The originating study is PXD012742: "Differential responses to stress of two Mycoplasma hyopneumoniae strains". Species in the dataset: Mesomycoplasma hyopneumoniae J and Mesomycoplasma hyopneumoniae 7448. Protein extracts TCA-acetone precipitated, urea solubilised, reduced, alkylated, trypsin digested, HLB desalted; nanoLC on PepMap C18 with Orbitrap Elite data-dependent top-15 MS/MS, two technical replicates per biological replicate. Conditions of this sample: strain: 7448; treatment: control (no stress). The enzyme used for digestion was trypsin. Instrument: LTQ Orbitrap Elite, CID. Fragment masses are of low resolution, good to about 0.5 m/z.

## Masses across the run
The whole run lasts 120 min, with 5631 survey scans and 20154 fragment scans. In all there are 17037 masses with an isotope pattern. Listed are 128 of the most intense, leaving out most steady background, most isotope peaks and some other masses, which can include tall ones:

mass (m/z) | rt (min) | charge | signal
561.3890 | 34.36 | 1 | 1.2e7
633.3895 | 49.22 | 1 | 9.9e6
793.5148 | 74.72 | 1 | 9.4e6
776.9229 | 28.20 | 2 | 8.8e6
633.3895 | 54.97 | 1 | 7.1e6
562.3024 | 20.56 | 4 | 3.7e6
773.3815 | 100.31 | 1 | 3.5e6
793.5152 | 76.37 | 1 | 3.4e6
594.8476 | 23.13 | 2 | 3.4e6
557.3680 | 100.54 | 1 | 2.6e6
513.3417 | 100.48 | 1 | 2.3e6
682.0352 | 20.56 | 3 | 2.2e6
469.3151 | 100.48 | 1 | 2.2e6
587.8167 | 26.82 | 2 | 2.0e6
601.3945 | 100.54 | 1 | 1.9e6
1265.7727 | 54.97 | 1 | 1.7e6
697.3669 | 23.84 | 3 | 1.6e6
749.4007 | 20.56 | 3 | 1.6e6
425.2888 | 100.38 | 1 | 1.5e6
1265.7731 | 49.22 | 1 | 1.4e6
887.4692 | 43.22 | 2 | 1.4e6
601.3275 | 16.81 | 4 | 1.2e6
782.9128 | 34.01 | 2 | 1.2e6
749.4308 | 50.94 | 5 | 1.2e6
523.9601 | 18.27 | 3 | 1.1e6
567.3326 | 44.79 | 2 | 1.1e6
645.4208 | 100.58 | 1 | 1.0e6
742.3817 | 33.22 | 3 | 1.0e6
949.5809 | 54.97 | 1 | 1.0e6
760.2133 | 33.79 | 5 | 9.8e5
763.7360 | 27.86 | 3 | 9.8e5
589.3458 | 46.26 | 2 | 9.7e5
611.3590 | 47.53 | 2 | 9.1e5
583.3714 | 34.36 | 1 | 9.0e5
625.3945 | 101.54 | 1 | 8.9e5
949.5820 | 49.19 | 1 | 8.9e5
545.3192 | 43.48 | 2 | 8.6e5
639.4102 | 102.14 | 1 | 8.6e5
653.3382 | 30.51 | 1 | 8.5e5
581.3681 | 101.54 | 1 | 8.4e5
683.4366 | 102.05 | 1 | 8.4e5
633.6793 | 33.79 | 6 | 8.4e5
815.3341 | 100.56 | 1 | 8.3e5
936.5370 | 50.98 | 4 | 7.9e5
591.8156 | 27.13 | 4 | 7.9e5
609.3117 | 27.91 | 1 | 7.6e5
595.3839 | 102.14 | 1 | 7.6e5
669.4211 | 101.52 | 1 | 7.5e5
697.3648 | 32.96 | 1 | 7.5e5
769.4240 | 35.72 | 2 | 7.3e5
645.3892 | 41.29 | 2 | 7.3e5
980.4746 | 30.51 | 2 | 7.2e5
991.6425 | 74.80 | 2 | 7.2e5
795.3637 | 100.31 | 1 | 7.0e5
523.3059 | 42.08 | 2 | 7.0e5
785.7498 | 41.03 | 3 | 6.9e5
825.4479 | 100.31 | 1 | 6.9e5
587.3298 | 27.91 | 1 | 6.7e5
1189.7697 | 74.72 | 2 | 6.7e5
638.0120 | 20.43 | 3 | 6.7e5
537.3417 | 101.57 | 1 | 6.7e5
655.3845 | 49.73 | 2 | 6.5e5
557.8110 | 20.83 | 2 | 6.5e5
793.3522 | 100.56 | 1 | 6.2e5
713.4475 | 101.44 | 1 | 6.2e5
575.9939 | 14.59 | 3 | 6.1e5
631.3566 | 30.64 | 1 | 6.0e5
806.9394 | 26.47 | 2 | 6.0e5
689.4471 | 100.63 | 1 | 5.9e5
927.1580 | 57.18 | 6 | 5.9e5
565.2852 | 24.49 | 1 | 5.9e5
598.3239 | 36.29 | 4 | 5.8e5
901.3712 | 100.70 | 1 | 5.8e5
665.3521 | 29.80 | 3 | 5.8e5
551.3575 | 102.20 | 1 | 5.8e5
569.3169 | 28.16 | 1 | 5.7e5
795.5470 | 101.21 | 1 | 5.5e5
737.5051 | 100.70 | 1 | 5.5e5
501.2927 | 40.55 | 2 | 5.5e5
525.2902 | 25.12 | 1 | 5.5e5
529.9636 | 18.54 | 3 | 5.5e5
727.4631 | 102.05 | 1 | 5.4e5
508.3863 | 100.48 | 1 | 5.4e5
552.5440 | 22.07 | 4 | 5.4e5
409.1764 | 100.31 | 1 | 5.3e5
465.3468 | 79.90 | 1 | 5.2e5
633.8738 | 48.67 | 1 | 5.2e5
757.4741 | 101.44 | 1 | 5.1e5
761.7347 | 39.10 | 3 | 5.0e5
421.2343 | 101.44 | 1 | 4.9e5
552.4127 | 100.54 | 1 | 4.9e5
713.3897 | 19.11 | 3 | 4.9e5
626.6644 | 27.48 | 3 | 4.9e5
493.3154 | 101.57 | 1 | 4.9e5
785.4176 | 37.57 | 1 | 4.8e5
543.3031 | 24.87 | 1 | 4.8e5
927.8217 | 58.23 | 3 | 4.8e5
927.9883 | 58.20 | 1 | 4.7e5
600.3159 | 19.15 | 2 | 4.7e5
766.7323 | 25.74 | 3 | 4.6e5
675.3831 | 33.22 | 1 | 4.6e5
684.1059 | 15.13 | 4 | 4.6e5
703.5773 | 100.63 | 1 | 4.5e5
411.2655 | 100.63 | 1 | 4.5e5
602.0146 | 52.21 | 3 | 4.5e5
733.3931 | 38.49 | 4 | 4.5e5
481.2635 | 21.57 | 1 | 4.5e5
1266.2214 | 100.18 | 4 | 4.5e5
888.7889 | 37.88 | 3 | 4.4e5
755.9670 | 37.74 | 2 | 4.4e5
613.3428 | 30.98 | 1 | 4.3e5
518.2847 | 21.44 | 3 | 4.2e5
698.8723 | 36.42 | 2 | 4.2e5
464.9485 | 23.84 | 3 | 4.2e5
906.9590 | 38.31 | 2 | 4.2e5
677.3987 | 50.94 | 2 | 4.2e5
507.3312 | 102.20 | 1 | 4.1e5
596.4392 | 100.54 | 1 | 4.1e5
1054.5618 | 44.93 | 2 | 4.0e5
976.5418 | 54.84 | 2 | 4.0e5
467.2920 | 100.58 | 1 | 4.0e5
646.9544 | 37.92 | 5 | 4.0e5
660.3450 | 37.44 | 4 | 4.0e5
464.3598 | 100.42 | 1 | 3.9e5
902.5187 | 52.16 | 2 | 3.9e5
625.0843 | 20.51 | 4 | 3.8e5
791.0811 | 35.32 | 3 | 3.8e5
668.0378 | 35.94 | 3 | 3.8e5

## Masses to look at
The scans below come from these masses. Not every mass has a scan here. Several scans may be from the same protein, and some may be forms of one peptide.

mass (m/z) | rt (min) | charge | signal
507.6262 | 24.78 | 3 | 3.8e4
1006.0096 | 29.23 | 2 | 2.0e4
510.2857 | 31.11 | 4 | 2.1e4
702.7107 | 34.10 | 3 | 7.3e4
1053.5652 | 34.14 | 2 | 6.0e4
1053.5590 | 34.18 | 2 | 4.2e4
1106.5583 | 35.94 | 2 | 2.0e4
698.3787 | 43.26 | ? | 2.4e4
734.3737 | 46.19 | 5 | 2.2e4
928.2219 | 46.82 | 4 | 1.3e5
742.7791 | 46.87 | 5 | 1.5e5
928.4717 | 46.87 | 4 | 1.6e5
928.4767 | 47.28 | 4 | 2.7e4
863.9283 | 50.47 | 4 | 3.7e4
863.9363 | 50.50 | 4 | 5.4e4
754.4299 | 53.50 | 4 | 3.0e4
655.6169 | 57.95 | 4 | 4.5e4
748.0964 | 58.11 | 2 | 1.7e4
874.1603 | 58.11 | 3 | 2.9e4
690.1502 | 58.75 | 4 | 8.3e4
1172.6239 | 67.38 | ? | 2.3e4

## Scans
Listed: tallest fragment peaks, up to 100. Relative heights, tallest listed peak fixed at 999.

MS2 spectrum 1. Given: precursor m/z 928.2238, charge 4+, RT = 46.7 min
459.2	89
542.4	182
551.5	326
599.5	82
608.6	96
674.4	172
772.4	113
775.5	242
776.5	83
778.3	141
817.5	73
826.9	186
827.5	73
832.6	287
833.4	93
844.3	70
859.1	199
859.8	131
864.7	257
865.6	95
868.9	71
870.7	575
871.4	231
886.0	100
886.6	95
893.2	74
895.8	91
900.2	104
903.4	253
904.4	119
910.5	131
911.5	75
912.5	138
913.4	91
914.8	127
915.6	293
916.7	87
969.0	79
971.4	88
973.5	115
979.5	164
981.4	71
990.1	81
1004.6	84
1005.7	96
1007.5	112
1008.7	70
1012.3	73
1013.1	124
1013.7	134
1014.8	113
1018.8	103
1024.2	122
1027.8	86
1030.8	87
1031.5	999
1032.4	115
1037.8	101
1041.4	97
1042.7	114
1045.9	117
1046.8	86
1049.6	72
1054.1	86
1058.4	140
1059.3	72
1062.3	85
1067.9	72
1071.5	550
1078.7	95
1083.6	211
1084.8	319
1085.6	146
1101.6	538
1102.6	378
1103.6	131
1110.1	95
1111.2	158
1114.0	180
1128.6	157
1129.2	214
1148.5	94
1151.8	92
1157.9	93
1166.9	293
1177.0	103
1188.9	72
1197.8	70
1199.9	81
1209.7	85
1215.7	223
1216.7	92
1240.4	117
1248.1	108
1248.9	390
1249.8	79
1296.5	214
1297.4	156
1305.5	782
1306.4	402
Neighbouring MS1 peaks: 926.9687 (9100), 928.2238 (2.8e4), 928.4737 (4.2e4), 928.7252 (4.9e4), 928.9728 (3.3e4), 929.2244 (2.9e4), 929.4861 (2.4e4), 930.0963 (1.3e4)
Best candidate: EKFDQLRGQNEVEKFLEQLYNPTQTSQSPQK - 99%
Matched peaks: y4 (459.2) | y10++ (551.5) | y6 (674.4) | y7 (775.5) | y7 13C (776.5) | b21+++ (870.7) | y9 (1004.6) | b27+++ (1084.8) | y10 (1101.6) | b18++ (1110.1) | b19++ (1166.9) | y11 (1215.7) | b20++ or y21++ (1248.1) | b21++ (1305.5)

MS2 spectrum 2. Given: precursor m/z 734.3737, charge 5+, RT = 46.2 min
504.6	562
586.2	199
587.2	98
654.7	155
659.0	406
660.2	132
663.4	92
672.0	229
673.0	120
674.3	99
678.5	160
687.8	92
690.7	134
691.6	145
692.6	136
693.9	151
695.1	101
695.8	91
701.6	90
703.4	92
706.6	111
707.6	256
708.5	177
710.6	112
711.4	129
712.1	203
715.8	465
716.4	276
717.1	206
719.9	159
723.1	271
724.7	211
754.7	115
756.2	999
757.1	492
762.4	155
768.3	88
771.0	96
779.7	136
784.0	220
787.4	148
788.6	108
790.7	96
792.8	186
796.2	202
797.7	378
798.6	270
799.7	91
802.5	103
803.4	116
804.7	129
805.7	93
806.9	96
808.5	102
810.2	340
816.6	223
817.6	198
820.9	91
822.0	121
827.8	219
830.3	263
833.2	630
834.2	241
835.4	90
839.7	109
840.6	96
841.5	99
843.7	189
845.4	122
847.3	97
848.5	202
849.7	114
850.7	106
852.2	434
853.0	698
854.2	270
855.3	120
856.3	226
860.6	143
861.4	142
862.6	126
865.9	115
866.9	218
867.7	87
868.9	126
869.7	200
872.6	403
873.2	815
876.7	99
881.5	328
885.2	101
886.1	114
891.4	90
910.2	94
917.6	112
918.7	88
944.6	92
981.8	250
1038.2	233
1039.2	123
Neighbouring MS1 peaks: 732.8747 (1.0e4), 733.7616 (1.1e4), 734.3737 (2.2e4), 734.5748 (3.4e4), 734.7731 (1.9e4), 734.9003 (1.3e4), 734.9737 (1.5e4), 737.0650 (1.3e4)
Best candidate: FDQLRGQNEVEKFLEQLYNPTQTSQSPQKSK - 99%
Matched peaks: b11++ or y12++ (659.0) | y6 (674.3) | y14++ (797.7) | y7 (802.5) | b7 (845.4) | b14++ (853.0) | b15++ (917.6) | b17++ (1038.2)

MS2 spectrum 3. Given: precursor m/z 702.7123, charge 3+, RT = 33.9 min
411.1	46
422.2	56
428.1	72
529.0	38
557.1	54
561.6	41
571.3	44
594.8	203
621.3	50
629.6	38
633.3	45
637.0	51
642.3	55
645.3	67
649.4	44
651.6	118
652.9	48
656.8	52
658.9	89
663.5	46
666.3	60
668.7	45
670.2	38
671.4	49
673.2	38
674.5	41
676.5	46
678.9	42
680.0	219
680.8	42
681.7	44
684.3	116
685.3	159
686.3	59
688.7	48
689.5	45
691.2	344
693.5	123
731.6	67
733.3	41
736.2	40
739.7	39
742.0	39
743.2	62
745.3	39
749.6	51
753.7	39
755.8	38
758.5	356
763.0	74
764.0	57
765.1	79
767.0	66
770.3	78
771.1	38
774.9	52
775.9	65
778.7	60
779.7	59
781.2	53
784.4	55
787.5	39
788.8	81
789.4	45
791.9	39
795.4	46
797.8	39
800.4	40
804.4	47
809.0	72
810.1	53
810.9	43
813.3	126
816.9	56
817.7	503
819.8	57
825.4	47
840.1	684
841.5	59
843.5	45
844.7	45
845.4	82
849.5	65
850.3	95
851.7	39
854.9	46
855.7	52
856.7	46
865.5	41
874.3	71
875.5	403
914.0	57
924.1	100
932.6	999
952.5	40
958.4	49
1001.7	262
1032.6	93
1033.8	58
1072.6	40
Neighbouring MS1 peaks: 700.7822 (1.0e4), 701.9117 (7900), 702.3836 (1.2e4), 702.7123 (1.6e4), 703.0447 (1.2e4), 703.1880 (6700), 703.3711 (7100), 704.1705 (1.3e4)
Best candidate: NQNAYLTIRPQINEYLR - 95%
Matched peaks: b4 (428.1) | y9++ (594.8) | y10++ (651.6) | y12++ (758.5) | y13++ (840.1) | y14++ (875.5) | y15++ (932.6) | y8 (1032.6) | y8 13C (1033.8)

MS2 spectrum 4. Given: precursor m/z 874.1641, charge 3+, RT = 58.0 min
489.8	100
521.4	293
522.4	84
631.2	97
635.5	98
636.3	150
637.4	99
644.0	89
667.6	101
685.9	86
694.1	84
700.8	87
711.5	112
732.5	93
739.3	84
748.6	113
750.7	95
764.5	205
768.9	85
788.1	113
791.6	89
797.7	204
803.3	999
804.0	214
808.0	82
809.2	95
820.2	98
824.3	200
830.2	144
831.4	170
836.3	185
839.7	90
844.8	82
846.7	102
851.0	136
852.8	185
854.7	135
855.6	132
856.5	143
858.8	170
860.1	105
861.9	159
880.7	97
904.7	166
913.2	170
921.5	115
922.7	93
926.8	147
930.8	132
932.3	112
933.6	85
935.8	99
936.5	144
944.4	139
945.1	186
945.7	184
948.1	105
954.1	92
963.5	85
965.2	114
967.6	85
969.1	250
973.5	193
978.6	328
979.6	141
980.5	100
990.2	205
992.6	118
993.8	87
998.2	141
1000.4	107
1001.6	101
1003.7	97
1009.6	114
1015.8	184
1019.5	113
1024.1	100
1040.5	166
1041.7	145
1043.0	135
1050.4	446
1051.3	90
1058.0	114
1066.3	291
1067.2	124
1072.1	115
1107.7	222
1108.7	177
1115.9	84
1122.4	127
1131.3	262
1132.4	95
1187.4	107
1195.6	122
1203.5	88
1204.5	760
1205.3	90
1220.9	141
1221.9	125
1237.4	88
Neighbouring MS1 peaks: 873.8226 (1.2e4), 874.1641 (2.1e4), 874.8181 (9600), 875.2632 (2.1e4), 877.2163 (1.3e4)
Best candidate: LVFENEKLN(+0.98)QALLETLKDFGGLK - 50%; else LVFENEKLNQALLETLKDFGGLK via the M+1 peak - 20%; else LVFENEKLNQ(+0.98)ALLETLKDFGGLK - 15%
Matched peaks under the best match: y5 (521.4) | y5 13C (522.4) | y6 (636.3) | y12++ (667.6) | b6 (732.5) | y7 (764.5) | y17++ (945.1) | y9 (978.6) | y9 13C (979.6) | y18++ (1009.6) | b18++ (1050.4) | y10 (1107.7) | y10 13C (1108.7) | y20++ (1131.3) | y21++ (1204.5)

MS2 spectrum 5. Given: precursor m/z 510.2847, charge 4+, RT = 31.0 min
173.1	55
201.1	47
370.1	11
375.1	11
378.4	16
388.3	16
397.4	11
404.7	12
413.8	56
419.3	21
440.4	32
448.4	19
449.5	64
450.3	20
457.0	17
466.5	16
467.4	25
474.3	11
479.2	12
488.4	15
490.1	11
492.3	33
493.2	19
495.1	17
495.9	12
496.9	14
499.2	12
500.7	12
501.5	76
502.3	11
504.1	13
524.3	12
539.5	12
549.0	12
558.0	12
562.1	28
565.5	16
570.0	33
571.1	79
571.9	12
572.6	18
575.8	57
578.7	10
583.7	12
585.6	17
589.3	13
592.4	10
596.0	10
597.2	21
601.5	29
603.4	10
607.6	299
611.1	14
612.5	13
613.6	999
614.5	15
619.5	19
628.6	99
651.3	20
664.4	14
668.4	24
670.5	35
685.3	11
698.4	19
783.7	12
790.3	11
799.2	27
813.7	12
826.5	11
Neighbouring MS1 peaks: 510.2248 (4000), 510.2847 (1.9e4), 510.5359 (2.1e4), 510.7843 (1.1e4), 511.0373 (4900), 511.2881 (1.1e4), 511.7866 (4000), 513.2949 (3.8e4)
Best candidate: SLIKLDIDDQAGTASIHLK - 99%
Matched peaks: a2 (173.1) | b2 (201.1) | y9++ (449.5) | y4-H2O (492.3) | y16+++ (575.8) | y5 (597.2) | y17+++ (613.6) | y12++ (628.6) | y6 (668.4) | b6 (670.5) | y15++ (799.2)

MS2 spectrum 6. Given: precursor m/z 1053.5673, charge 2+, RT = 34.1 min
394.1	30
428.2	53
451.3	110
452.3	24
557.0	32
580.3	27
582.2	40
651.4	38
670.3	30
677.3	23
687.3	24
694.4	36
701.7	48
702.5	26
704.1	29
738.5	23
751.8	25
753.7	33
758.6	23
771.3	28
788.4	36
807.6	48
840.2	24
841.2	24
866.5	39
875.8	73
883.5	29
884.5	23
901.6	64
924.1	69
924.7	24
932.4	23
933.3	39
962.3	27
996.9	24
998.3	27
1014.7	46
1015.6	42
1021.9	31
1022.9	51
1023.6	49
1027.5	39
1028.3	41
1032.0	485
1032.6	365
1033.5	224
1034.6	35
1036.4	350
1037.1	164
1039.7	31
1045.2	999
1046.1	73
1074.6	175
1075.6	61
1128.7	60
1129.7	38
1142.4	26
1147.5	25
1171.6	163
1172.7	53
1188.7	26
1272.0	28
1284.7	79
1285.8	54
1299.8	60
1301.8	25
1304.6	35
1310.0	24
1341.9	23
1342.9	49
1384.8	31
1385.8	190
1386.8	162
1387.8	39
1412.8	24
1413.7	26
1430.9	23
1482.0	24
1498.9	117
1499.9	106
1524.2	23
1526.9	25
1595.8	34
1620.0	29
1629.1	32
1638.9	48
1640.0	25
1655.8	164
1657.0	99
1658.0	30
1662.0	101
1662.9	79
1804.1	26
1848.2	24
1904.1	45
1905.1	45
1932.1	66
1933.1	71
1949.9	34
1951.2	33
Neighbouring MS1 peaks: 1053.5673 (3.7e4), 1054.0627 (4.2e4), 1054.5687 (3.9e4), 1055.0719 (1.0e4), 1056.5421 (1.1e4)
The same neutral mass as scan 3, at another charge and at about the same time. Recurring here: that scan's b4, y8 and y10++.
Best candidate: NQNAYLTIRPQINEYLR - 99%
Matched peaks: b4 (428.2) | y3 (451.3) | y3 13C (452.3) | y4 (580.3) | y10++ (651.4) | y5-NH3 (677.3) | b6-NH3 (687.3) | y5 (694.4) | b7-NH3 (788.4) | y6 (807.6) | y8 (1032.6) | y8 13C (1033.5) | b9 (1074.6) | b9 13C (1075.6) | b10 (1171.6) | b10 13C (1172.7) | y9 (1188.7) | y10-NH3 (1284.7) | y10-NH3 13C (1285.8) | b11 (1299.8) | y10 (1301.8) | y11-NH3 (1385.8) | y11-NH3 13C (1386.8) | b12 (1412.8) | b12 13C (1413.7) | y12-NH3 (1498.9) | y12-NH3 13C (1499.9) | b13 (1526.9) | b14 (1655.8) | b14 13C (1657.0) | y13-NH3 (1662.0) | y13-NH3 13C (1662.9) | b16 (1932.1) | b16 13C (1933.1)

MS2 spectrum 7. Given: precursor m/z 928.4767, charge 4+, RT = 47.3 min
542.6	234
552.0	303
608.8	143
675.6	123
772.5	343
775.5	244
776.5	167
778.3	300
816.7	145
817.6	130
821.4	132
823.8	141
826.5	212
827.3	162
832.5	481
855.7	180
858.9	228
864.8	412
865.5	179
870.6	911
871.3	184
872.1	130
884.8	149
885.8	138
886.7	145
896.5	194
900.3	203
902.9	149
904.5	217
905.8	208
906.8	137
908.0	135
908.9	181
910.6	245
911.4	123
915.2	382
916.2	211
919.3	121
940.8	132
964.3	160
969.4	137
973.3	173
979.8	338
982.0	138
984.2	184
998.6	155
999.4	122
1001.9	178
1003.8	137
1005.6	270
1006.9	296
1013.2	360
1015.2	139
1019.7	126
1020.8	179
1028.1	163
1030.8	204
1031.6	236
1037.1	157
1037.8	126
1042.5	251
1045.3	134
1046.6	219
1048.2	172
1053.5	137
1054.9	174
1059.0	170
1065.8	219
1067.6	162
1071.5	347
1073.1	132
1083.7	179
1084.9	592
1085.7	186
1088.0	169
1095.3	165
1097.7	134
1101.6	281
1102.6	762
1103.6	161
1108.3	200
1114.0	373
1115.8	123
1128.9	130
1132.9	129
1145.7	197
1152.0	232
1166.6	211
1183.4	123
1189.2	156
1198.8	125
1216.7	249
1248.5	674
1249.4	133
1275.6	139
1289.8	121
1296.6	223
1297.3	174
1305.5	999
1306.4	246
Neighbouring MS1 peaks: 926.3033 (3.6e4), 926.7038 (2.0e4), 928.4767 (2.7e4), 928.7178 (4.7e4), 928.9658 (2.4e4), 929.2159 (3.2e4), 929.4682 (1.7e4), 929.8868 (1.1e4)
Best candidate: EKFDQLRGQNEVEKFLEELYNPTQTSQSPQK - 60%; else other - 40%
Matched peaks: b9++ (552.0) | y7 (775.5) | y21+++ (832.5) | y22+++ (870.6) | b24+++ (979.8) | y17++ (1005.6) | y10 (1101.6) | b9 (1102.6) | b9 13C (1103.6) | b28+++ (1114.0) | b10 (1216.7) | y21++ (1248.5) | y22++ (1305.5)

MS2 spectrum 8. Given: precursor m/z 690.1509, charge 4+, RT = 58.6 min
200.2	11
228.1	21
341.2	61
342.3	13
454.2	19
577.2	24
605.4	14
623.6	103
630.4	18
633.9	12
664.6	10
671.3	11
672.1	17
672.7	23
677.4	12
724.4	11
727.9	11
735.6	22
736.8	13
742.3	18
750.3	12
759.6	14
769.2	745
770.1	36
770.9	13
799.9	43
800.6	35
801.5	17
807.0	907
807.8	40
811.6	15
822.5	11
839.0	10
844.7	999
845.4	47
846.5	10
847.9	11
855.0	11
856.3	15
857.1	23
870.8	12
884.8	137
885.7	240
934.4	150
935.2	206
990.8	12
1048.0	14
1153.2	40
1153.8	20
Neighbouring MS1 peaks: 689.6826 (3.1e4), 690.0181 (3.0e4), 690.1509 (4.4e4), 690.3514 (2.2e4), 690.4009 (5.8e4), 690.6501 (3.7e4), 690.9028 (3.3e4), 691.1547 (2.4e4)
Best candidate: NLILPINGLASIGEIKDKAFSQIFR - 75%; else other - 25%
Matched peaks: b2 (228.1) | b3 (341.2)

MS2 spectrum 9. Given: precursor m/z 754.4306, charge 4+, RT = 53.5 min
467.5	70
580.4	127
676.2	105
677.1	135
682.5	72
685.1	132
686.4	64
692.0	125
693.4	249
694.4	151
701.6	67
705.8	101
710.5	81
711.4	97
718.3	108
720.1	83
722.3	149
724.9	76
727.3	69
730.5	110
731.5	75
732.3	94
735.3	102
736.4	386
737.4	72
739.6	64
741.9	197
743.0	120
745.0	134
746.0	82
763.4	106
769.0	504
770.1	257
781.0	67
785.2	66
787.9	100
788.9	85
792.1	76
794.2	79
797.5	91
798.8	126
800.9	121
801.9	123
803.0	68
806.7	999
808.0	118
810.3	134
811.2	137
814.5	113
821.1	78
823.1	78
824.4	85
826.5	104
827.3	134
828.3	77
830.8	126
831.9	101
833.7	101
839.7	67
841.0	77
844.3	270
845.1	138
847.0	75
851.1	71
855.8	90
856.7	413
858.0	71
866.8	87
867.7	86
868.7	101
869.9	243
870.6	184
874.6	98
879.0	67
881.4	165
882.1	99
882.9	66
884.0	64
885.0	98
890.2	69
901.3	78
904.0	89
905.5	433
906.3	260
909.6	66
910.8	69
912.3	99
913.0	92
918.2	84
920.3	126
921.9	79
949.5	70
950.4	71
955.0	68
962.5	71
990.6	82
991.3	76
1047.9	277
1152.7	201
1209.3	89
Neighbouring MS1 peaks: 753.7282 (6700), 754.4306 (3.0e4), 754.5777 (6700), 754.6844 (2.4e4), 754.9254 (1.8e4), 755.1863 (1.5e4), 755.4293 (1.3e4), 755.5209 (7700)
Best candidate: EKNLILPINGLASIGEIKDKAFSQIFR - 99%
Matched peaks: b5-H2O or y15+++ (580.4) | b13++ (682.5) | b6 (711.4) | y20+++ (736.4) | y21+++ (769.0) | y6 (797.5) | y22+++ (806.7) | y14++ (826.5) | y15++ (869.9) | y16++ (905.5) | y18++ (990.6) | y19++ (1047.9) | y21++ (1152.7) | y22++ (1209.3)

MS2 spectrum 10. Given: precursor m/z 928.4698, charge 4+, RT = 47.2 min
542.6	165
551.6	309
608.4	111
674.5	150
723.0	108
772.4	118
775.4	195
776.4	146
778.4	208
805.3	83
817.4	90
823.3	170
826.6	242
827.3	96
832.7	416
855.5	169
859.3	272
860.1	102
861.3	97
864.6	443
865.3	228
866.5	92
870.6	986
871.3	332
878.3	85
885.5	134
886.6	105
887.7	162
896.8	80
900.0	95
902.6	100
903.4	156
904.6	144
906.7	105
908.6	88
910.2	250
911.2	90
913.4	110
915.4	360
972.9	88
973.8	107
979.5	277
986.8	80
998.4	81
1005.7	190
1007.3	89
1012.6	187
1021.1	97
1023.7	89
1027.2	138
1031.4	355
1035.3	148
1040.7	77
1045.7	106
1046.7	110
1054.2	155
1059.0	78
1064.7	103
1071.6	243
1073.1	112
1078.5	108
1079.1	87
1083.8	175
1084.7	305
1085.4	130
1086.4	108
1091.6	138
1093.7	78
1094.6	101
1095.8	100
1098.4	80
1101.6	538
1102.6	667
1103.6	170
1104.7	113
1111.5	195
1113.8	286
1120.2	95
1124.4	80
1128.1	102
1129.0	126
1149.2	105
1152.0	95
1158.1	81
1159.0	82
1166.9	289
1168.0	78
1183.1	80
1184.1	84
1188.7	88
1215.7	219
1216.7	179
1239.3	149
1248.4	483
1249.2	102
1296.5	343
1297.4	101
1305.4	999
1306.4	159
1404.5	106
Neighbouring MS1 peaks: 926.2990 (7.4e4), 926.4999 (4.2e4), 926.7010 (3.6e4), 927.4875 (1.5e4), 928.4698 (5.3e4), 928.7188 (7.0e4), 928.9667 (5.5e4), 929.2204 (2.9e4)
Best candidate: EKFDQLRGQNEVEKFLEELYNPTQTSQSPQK - 99%
Matched peaks: y10++ or b9++ (551.6) | y6 (674.5) | b12++ (723.0) | y7 (775.4) | y21+++ (832.7) | y22+++ (870.6) | y8 (903.4) | y17++ (1005.7) | y10 (1101.6) | b9 (1102.6) | b9 13C (1103.6) | y11 (1215.7) | y21++ (1248.4) | y22++ (1305.4)

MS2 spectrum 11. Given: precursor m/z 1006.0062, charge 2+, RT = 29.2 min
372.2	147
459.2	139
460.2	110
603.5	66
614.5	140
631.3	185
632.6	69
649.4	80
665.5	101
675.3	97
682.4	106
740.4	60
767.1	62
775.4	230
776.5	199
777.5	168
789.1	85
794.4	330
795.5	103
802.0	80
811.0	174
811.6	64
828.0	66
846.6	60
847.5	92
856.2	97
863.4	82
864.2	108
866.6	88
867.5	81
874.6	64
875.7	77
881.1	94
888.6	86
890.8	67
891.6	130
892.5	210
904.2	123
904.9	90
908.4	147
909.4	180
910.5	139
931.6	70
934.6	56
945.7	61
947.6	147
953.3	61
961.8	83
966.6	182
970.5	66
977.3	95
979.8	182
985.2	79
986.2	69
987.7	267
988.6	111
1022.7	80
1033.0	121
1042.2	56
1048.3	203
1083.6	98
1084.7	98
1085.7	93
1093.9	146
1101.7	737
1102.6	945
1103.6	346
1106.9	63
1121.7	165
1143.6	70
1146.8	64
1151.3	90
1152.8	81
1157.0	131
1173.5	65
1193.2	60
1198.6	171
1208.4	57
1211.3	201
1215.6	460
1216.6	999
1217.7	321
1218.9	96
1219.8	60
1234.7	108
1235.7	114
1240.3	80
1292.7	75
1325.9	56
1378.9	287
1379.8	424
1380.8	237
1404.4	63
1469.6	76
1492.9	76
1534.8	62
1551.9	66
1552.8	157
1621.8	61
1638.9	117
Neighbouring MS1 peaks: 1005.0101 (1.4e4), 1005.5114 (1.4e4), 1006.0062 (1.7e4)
Best candidate: FLEELYNPTQTSQSPQK via the M+1 peak - 90%
Matched peaks: y3 or b3-H2O (372.2) | y4 (459.2) | b5-H2O (614.5) | y7 (775.4) | y14++ (811.0) | y15++ (875.7) | b7-NH3 (892.5) | b7 (909.4) | y10-H2O (1083.6) | y10 (1101.7) | y11-NH3 (1198.6) | y11 (1215.6) | b10 (1235.7) | y12 (1378.9) | b13-NH3 (1534.8) | b13 (1551.9) | b14-NH3 (1621.8) | b14 (1638.9)

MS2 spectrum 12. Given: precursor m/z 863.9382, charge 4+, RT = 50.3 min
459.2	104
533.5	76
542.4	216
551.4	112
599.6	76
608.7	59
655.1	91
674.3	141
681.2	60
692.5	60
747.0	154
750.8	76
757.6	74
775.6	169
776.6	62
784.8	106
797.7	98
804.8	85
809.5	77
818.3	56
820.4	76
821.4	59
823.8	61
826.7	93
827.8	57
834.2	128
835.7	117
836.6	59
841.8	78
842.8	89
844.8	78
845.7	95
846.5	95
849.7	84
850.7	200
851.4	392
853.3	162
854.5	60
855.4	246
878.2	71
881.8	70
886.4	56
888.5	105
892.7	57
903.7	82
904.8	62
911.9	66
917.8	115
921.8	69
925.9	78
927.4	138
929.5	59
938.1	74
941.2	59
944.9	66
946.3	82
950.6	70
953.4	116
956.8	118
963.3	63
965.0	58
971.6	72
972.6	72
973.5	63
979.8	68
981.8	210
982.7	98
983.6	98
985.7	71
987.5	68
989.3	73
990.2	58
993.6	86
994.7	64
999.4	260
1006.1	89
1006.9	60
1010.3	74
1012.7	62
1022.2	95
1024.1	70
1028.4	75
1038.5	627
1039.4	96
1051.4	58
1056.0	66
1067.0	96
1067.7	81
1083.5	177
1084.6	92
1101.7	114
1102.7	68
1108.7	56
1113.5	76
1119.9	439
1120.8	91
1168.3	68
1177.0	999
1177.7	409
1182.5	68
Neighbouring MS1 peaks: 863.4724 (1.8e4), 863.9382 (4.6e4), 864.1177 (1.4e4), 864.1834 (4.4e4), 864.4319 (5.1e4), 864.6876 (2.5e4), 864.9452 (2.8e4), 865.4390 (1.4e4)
Against scan 2, the neutral mass is about 215.11 Da lighter. Shared peaks include scan 2's b7, b14++, b15++ and b17++.
Best candidate: FDQLRGQNEVEKFLEQLYNPTQTSQSPQK - 90%
Matched peaks: y6 (674.3) | y7 (775.6) | y7 13C (776.6) | b7 (845.7) | b14++ (853.3) | y8 (903.7) | b15++ (917.8) | b16++ (981.8) | b17++ (1038.5) | y10 (1101.7) | y10 13C (1102.7) | b18++ (1119.9) | b19++ (1177.0)

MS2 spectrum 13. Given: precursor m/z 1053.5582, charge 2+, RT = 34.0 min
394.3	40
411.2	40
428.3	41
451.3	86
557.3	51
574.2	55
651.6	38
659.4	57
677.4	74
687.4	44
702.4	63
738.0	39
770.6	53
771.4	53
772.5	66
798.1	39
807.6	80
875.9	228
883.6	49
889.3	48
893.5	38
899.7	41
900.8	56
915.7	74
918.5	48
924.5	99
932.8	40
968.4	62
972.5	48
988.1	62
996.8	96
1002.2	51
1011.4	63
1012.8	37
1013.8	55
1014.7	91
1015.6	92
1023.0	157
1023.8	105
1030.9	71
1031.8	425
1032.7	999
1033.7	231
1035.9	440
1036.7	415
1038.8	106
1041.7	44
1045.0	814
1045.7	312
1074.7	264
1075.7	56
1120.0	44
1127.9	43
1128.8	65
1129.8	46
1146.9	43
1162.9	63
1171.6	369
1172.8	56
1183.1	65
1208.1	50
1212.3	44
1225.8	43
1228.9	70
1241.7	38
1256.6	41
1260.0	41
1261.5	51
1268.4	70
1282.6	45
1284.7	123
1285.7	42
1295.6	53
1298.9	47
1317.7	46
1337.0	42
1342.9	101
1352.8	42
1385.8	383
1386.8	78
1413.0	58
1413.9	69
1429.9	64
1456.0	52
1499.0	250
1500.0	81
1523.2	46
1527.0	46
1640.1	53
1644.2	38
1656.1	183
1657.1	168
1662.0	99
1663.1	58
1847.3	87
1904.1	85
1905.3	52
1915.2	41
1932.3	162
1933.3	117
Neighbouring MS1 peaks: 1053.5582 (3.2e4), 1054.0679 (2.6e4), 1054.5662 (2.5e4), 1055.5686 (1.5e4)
The same neutral mass as scan 3, in a different charge state and at about the same time. Shared peaks include that scan's b4, y8, y10++ and y14++.
Best candidate: NQNAYLTIRPQINEYLR - 99%
Matched peaks: b4-NH3 (411.2) | b4 (428.3) | y3 (451.3) | b5-NH3 (574.2) | y10++ (651.6) | y5-NH3 (677.4) | b6-NH3 (687.4) | y6 (807.6) | y14++ (875.9) | y16++ (996.8) | y8-H2O (1014.7) | y8-NH3 (1015.6) | y8 (1032.7) | y8 13C (1033.7) | p-H2O++ (1045.0) | b9 (1074.7) | b9 13C (1075.7) | b10 (1171.6) | b10 13C (1172.8) | b11-NH3 (1282.6) | y10-NH3 (1284.7) | y10-NH3 13C (1285.7) | y11-NH3 (1385.8) | y11-NH3 13C (1386.8) | b12 (1413.0) | y12-NH3 or a13 (1499.0) | b13 (1527.0) | b14 (1656.1) | b14 13C (1657.1) | y13-NH3 (1662.0) | y13-NH3 13C (1663.1) | a16 (1904.1) | b16-NH3 (1915.2) | b16 (1932.3) | b16 13C (1933.3)

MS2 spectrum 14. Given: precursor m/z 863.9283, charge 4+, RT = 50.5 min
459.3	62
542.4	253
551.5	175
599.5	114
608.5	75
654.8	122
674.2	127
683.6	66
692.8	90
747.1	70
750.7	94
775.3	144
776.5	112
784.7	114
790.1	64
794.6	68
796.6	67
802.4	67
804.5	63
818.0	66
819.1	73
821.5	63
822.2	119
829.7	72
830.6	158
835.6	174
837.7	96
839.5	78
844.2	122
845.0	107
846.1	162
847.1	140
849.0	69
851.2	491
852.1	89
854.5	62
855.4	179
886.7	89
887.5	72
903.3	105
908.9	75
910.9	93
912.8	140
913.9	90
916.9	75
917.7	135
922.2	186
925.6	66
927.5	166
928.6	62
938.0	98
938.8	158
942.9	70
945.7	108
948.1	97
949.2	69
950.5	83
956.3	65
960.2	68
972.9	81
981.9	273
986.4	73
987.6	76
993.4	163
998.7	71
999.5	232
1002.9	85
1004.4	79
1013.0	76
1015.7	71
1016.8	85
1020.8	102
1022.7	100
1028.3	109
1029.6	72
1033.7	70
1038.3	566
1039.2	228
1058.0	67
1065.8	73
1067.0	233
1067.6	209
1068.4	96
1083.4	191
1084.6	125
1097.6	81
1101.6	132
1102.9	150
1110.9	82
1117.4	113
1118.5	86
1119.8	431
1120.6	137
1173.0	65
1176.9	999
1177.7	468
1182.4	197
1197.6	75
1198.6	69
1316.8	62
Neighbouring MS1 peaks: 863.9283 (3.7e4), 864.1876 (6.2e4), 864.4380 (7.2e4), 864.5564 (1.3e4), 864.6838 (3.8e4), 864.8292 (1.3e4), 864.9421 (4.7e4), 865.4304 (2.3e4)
The same precursor as scan 12 and at about the same time. Shared peaks include scan 12's b16++, b17++, b18++, b19++, y6, y7, y8 and y10.
Best candidate: FDQLRGQNEVEKFLEQLYNPTQTSQSPQK - 99%
Matched peaks: y4 (459.3) | y10++ (551.5) | y6 (674.2) | y7 (775.3) | b21+++ (851.2) | y8 (903.3) | b15++ (917.7) | b16++ (981.9) | y9 (1004.4) | b17++ (1038.3) | y10 (1101.6) | b18++ (1119.8) | b19++ (1176.9) | y11-H2O (1197.6) | b11 (1316.8)

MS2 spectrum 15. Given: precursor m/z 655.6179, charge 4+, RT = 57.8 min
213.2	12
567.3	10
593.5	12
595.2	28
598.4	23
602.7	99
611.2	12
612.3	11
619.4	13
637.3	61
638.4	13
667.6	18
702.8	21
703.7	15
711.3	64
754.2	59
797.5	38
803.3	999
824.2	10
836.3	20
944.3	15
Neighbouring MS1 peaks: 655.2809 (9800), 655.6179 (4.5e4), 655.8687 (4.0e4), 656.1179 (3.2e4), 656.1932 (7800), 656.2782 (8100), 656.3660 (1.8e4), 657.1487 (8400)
Best candidate: LVFENEKLNQALLETLKDFGGLK - 90%
Matched peaks: y11-NH3++ (602.7) | y13++ (702.8) | y19+++ (711.3) | y20+++ (754.2) | y21+++ (803.3)

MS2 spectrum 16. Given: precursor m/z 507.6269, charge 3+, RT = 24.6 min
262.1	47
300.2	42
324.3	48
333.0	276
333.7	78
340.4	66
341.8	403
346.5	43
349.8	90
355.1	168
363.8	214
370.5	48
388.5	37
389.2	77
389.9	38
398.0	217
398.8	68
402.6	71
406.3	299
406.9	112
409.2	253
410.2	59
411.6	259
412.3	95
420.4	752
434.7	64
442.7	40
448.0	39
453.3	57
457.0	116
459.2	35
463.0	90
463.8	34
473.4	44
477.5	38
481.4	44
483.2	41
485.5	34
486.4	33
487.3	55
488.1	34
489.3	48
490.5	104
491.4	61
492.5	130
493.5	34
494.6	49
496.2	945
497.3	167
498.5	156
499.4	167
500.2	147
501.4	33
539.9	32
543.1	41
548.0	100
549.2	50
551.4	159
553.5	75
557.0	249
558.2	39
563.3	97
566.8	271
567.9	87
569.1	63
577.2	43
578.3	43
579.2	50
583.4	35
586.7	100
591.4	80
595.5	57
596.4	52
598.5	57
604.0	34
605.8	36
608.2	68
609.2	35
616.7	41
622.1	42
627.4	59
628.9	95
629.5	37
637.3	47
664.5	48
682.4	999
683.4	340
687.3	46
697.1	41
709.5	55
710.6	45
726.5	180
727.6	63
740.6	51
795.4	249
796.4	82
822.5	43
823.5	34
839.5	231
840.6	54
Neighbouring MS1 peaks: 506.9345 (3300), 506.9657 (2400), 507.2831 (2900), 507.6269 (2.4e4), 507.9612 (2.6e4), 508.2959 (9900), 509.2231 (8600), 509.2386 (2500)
Best candidate: KKIQEVIWSFSR - 99%
Matched peaks: y2 (262.1) | y5++ (341.8) | b6++ (363.8) | y3 (409.2) | y3 13C (410.2) | b7++ (420.4) | y4 (496.2) | y4 13C (497.3) | b9-H2O++ (548.0) | b9++ (557.0) | b5 (627.4) | y5 (682.4) | y5 13C (683.4) | b6 (726.5) | b6 13C (727.6) | y6 (795.4) | y6 13C (796.4) | b7 (839.5) | b7 13C (840.6)

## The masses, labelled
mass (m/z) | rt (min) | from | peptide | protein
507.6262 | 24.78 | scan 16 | KKIQEVIWSFSR | P76 membrane protein (Q4A7M6)
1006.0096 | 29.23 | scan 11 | FLEELYNPTQTSQSPQK via the M+1 peak | -
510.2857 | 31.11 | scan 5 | SLIKLDIDDQAGTASIHLK | P76 membrane protein (Q4A7M6)
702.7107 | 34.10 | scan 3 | NQNAYLTIRPQINEYLR | P76 membrane protein (Q4A7M6)
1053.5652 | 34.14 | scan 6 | NQNAYLTIRPQINEYLR | P76 membrane protein (Q4A7M6)
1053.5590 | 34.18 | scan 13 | NQNAYLTIRPQINEYLR | P76 membrane protein (Q4A7M6)
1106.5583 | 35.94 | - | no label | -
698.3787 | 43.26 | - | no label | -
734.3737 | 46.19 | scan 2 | FDQLRGQNEVEKFLEQLYNPTQTSQSPQKSK | P76 membrane protein (Q4A7M6)
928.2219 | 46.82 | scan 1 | EKFDQLRGQNEVEKFLEQLYNPTQTSQSPQK | P76 membrane protein (Q4A7M6)
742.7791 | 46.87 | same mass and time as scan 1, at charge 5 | EKFDQLRGQNEVEKFLEQLYNPTQTSQSPQK | P76 membrane protein (Q4A7M6)
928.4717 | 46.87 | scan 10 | EKFDQLRGQNEVEKFLEELYNPTQTSQSPQK | P76 membrane protein (Q4A7M6) (or a close relative)
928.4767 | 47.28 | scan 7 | EKFDQLRGQNEVEKFLEELYNPTQTSQSPQK (uncertain) | P76 membrane protein (Q4A7M6) (or a close relative), if the peptide is right
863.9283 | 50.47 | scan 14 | FDQLRGQNEVEKFLEQLYNPTQTSQSPQK | P76 membrane protein (Q4A7M6)
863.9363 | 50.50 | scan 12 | FDQLRGQNEVEKFLEQLYNPTQTSQSPQK | P76 membrane protein (Q4A7M6)
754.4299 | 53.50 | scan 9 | EKNLILPINGLASIGEIKDKAFSQIFR | P76 membrane protein (Q4A7M6)
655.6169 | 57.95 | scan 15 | LVFENEKLNQALLETLKDFGGLK | P76 membrane protein (Q4A7M6)
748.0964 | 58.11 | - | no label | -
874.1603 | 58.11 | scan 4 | LVFENEKLN(+0.98)QALLETLKDFGGLK (uncertain) | P76 membrane protein (Q4A7M6)
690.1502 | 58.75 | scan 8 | NLILPINGLASIGEIKDKAFSQIFR (uncertain) | P76 membrane protein (Q4A7M6), if the peptide is right
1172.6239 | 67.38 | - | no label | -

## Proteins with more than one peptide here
- Scans 1, 2, 3, 4, 5, 6, 9, 10, 12, 13, 14, 15 and 16: 9 peptides of P76 membrane protein (MHP7448_0497, Q4A7M6). These scans cover residues 341-363, 388-406, 414-457 and 462-506 of its 1420 residues. 1 of the peptides could also come from a close relative. Scans 7 and 8 may belong here too.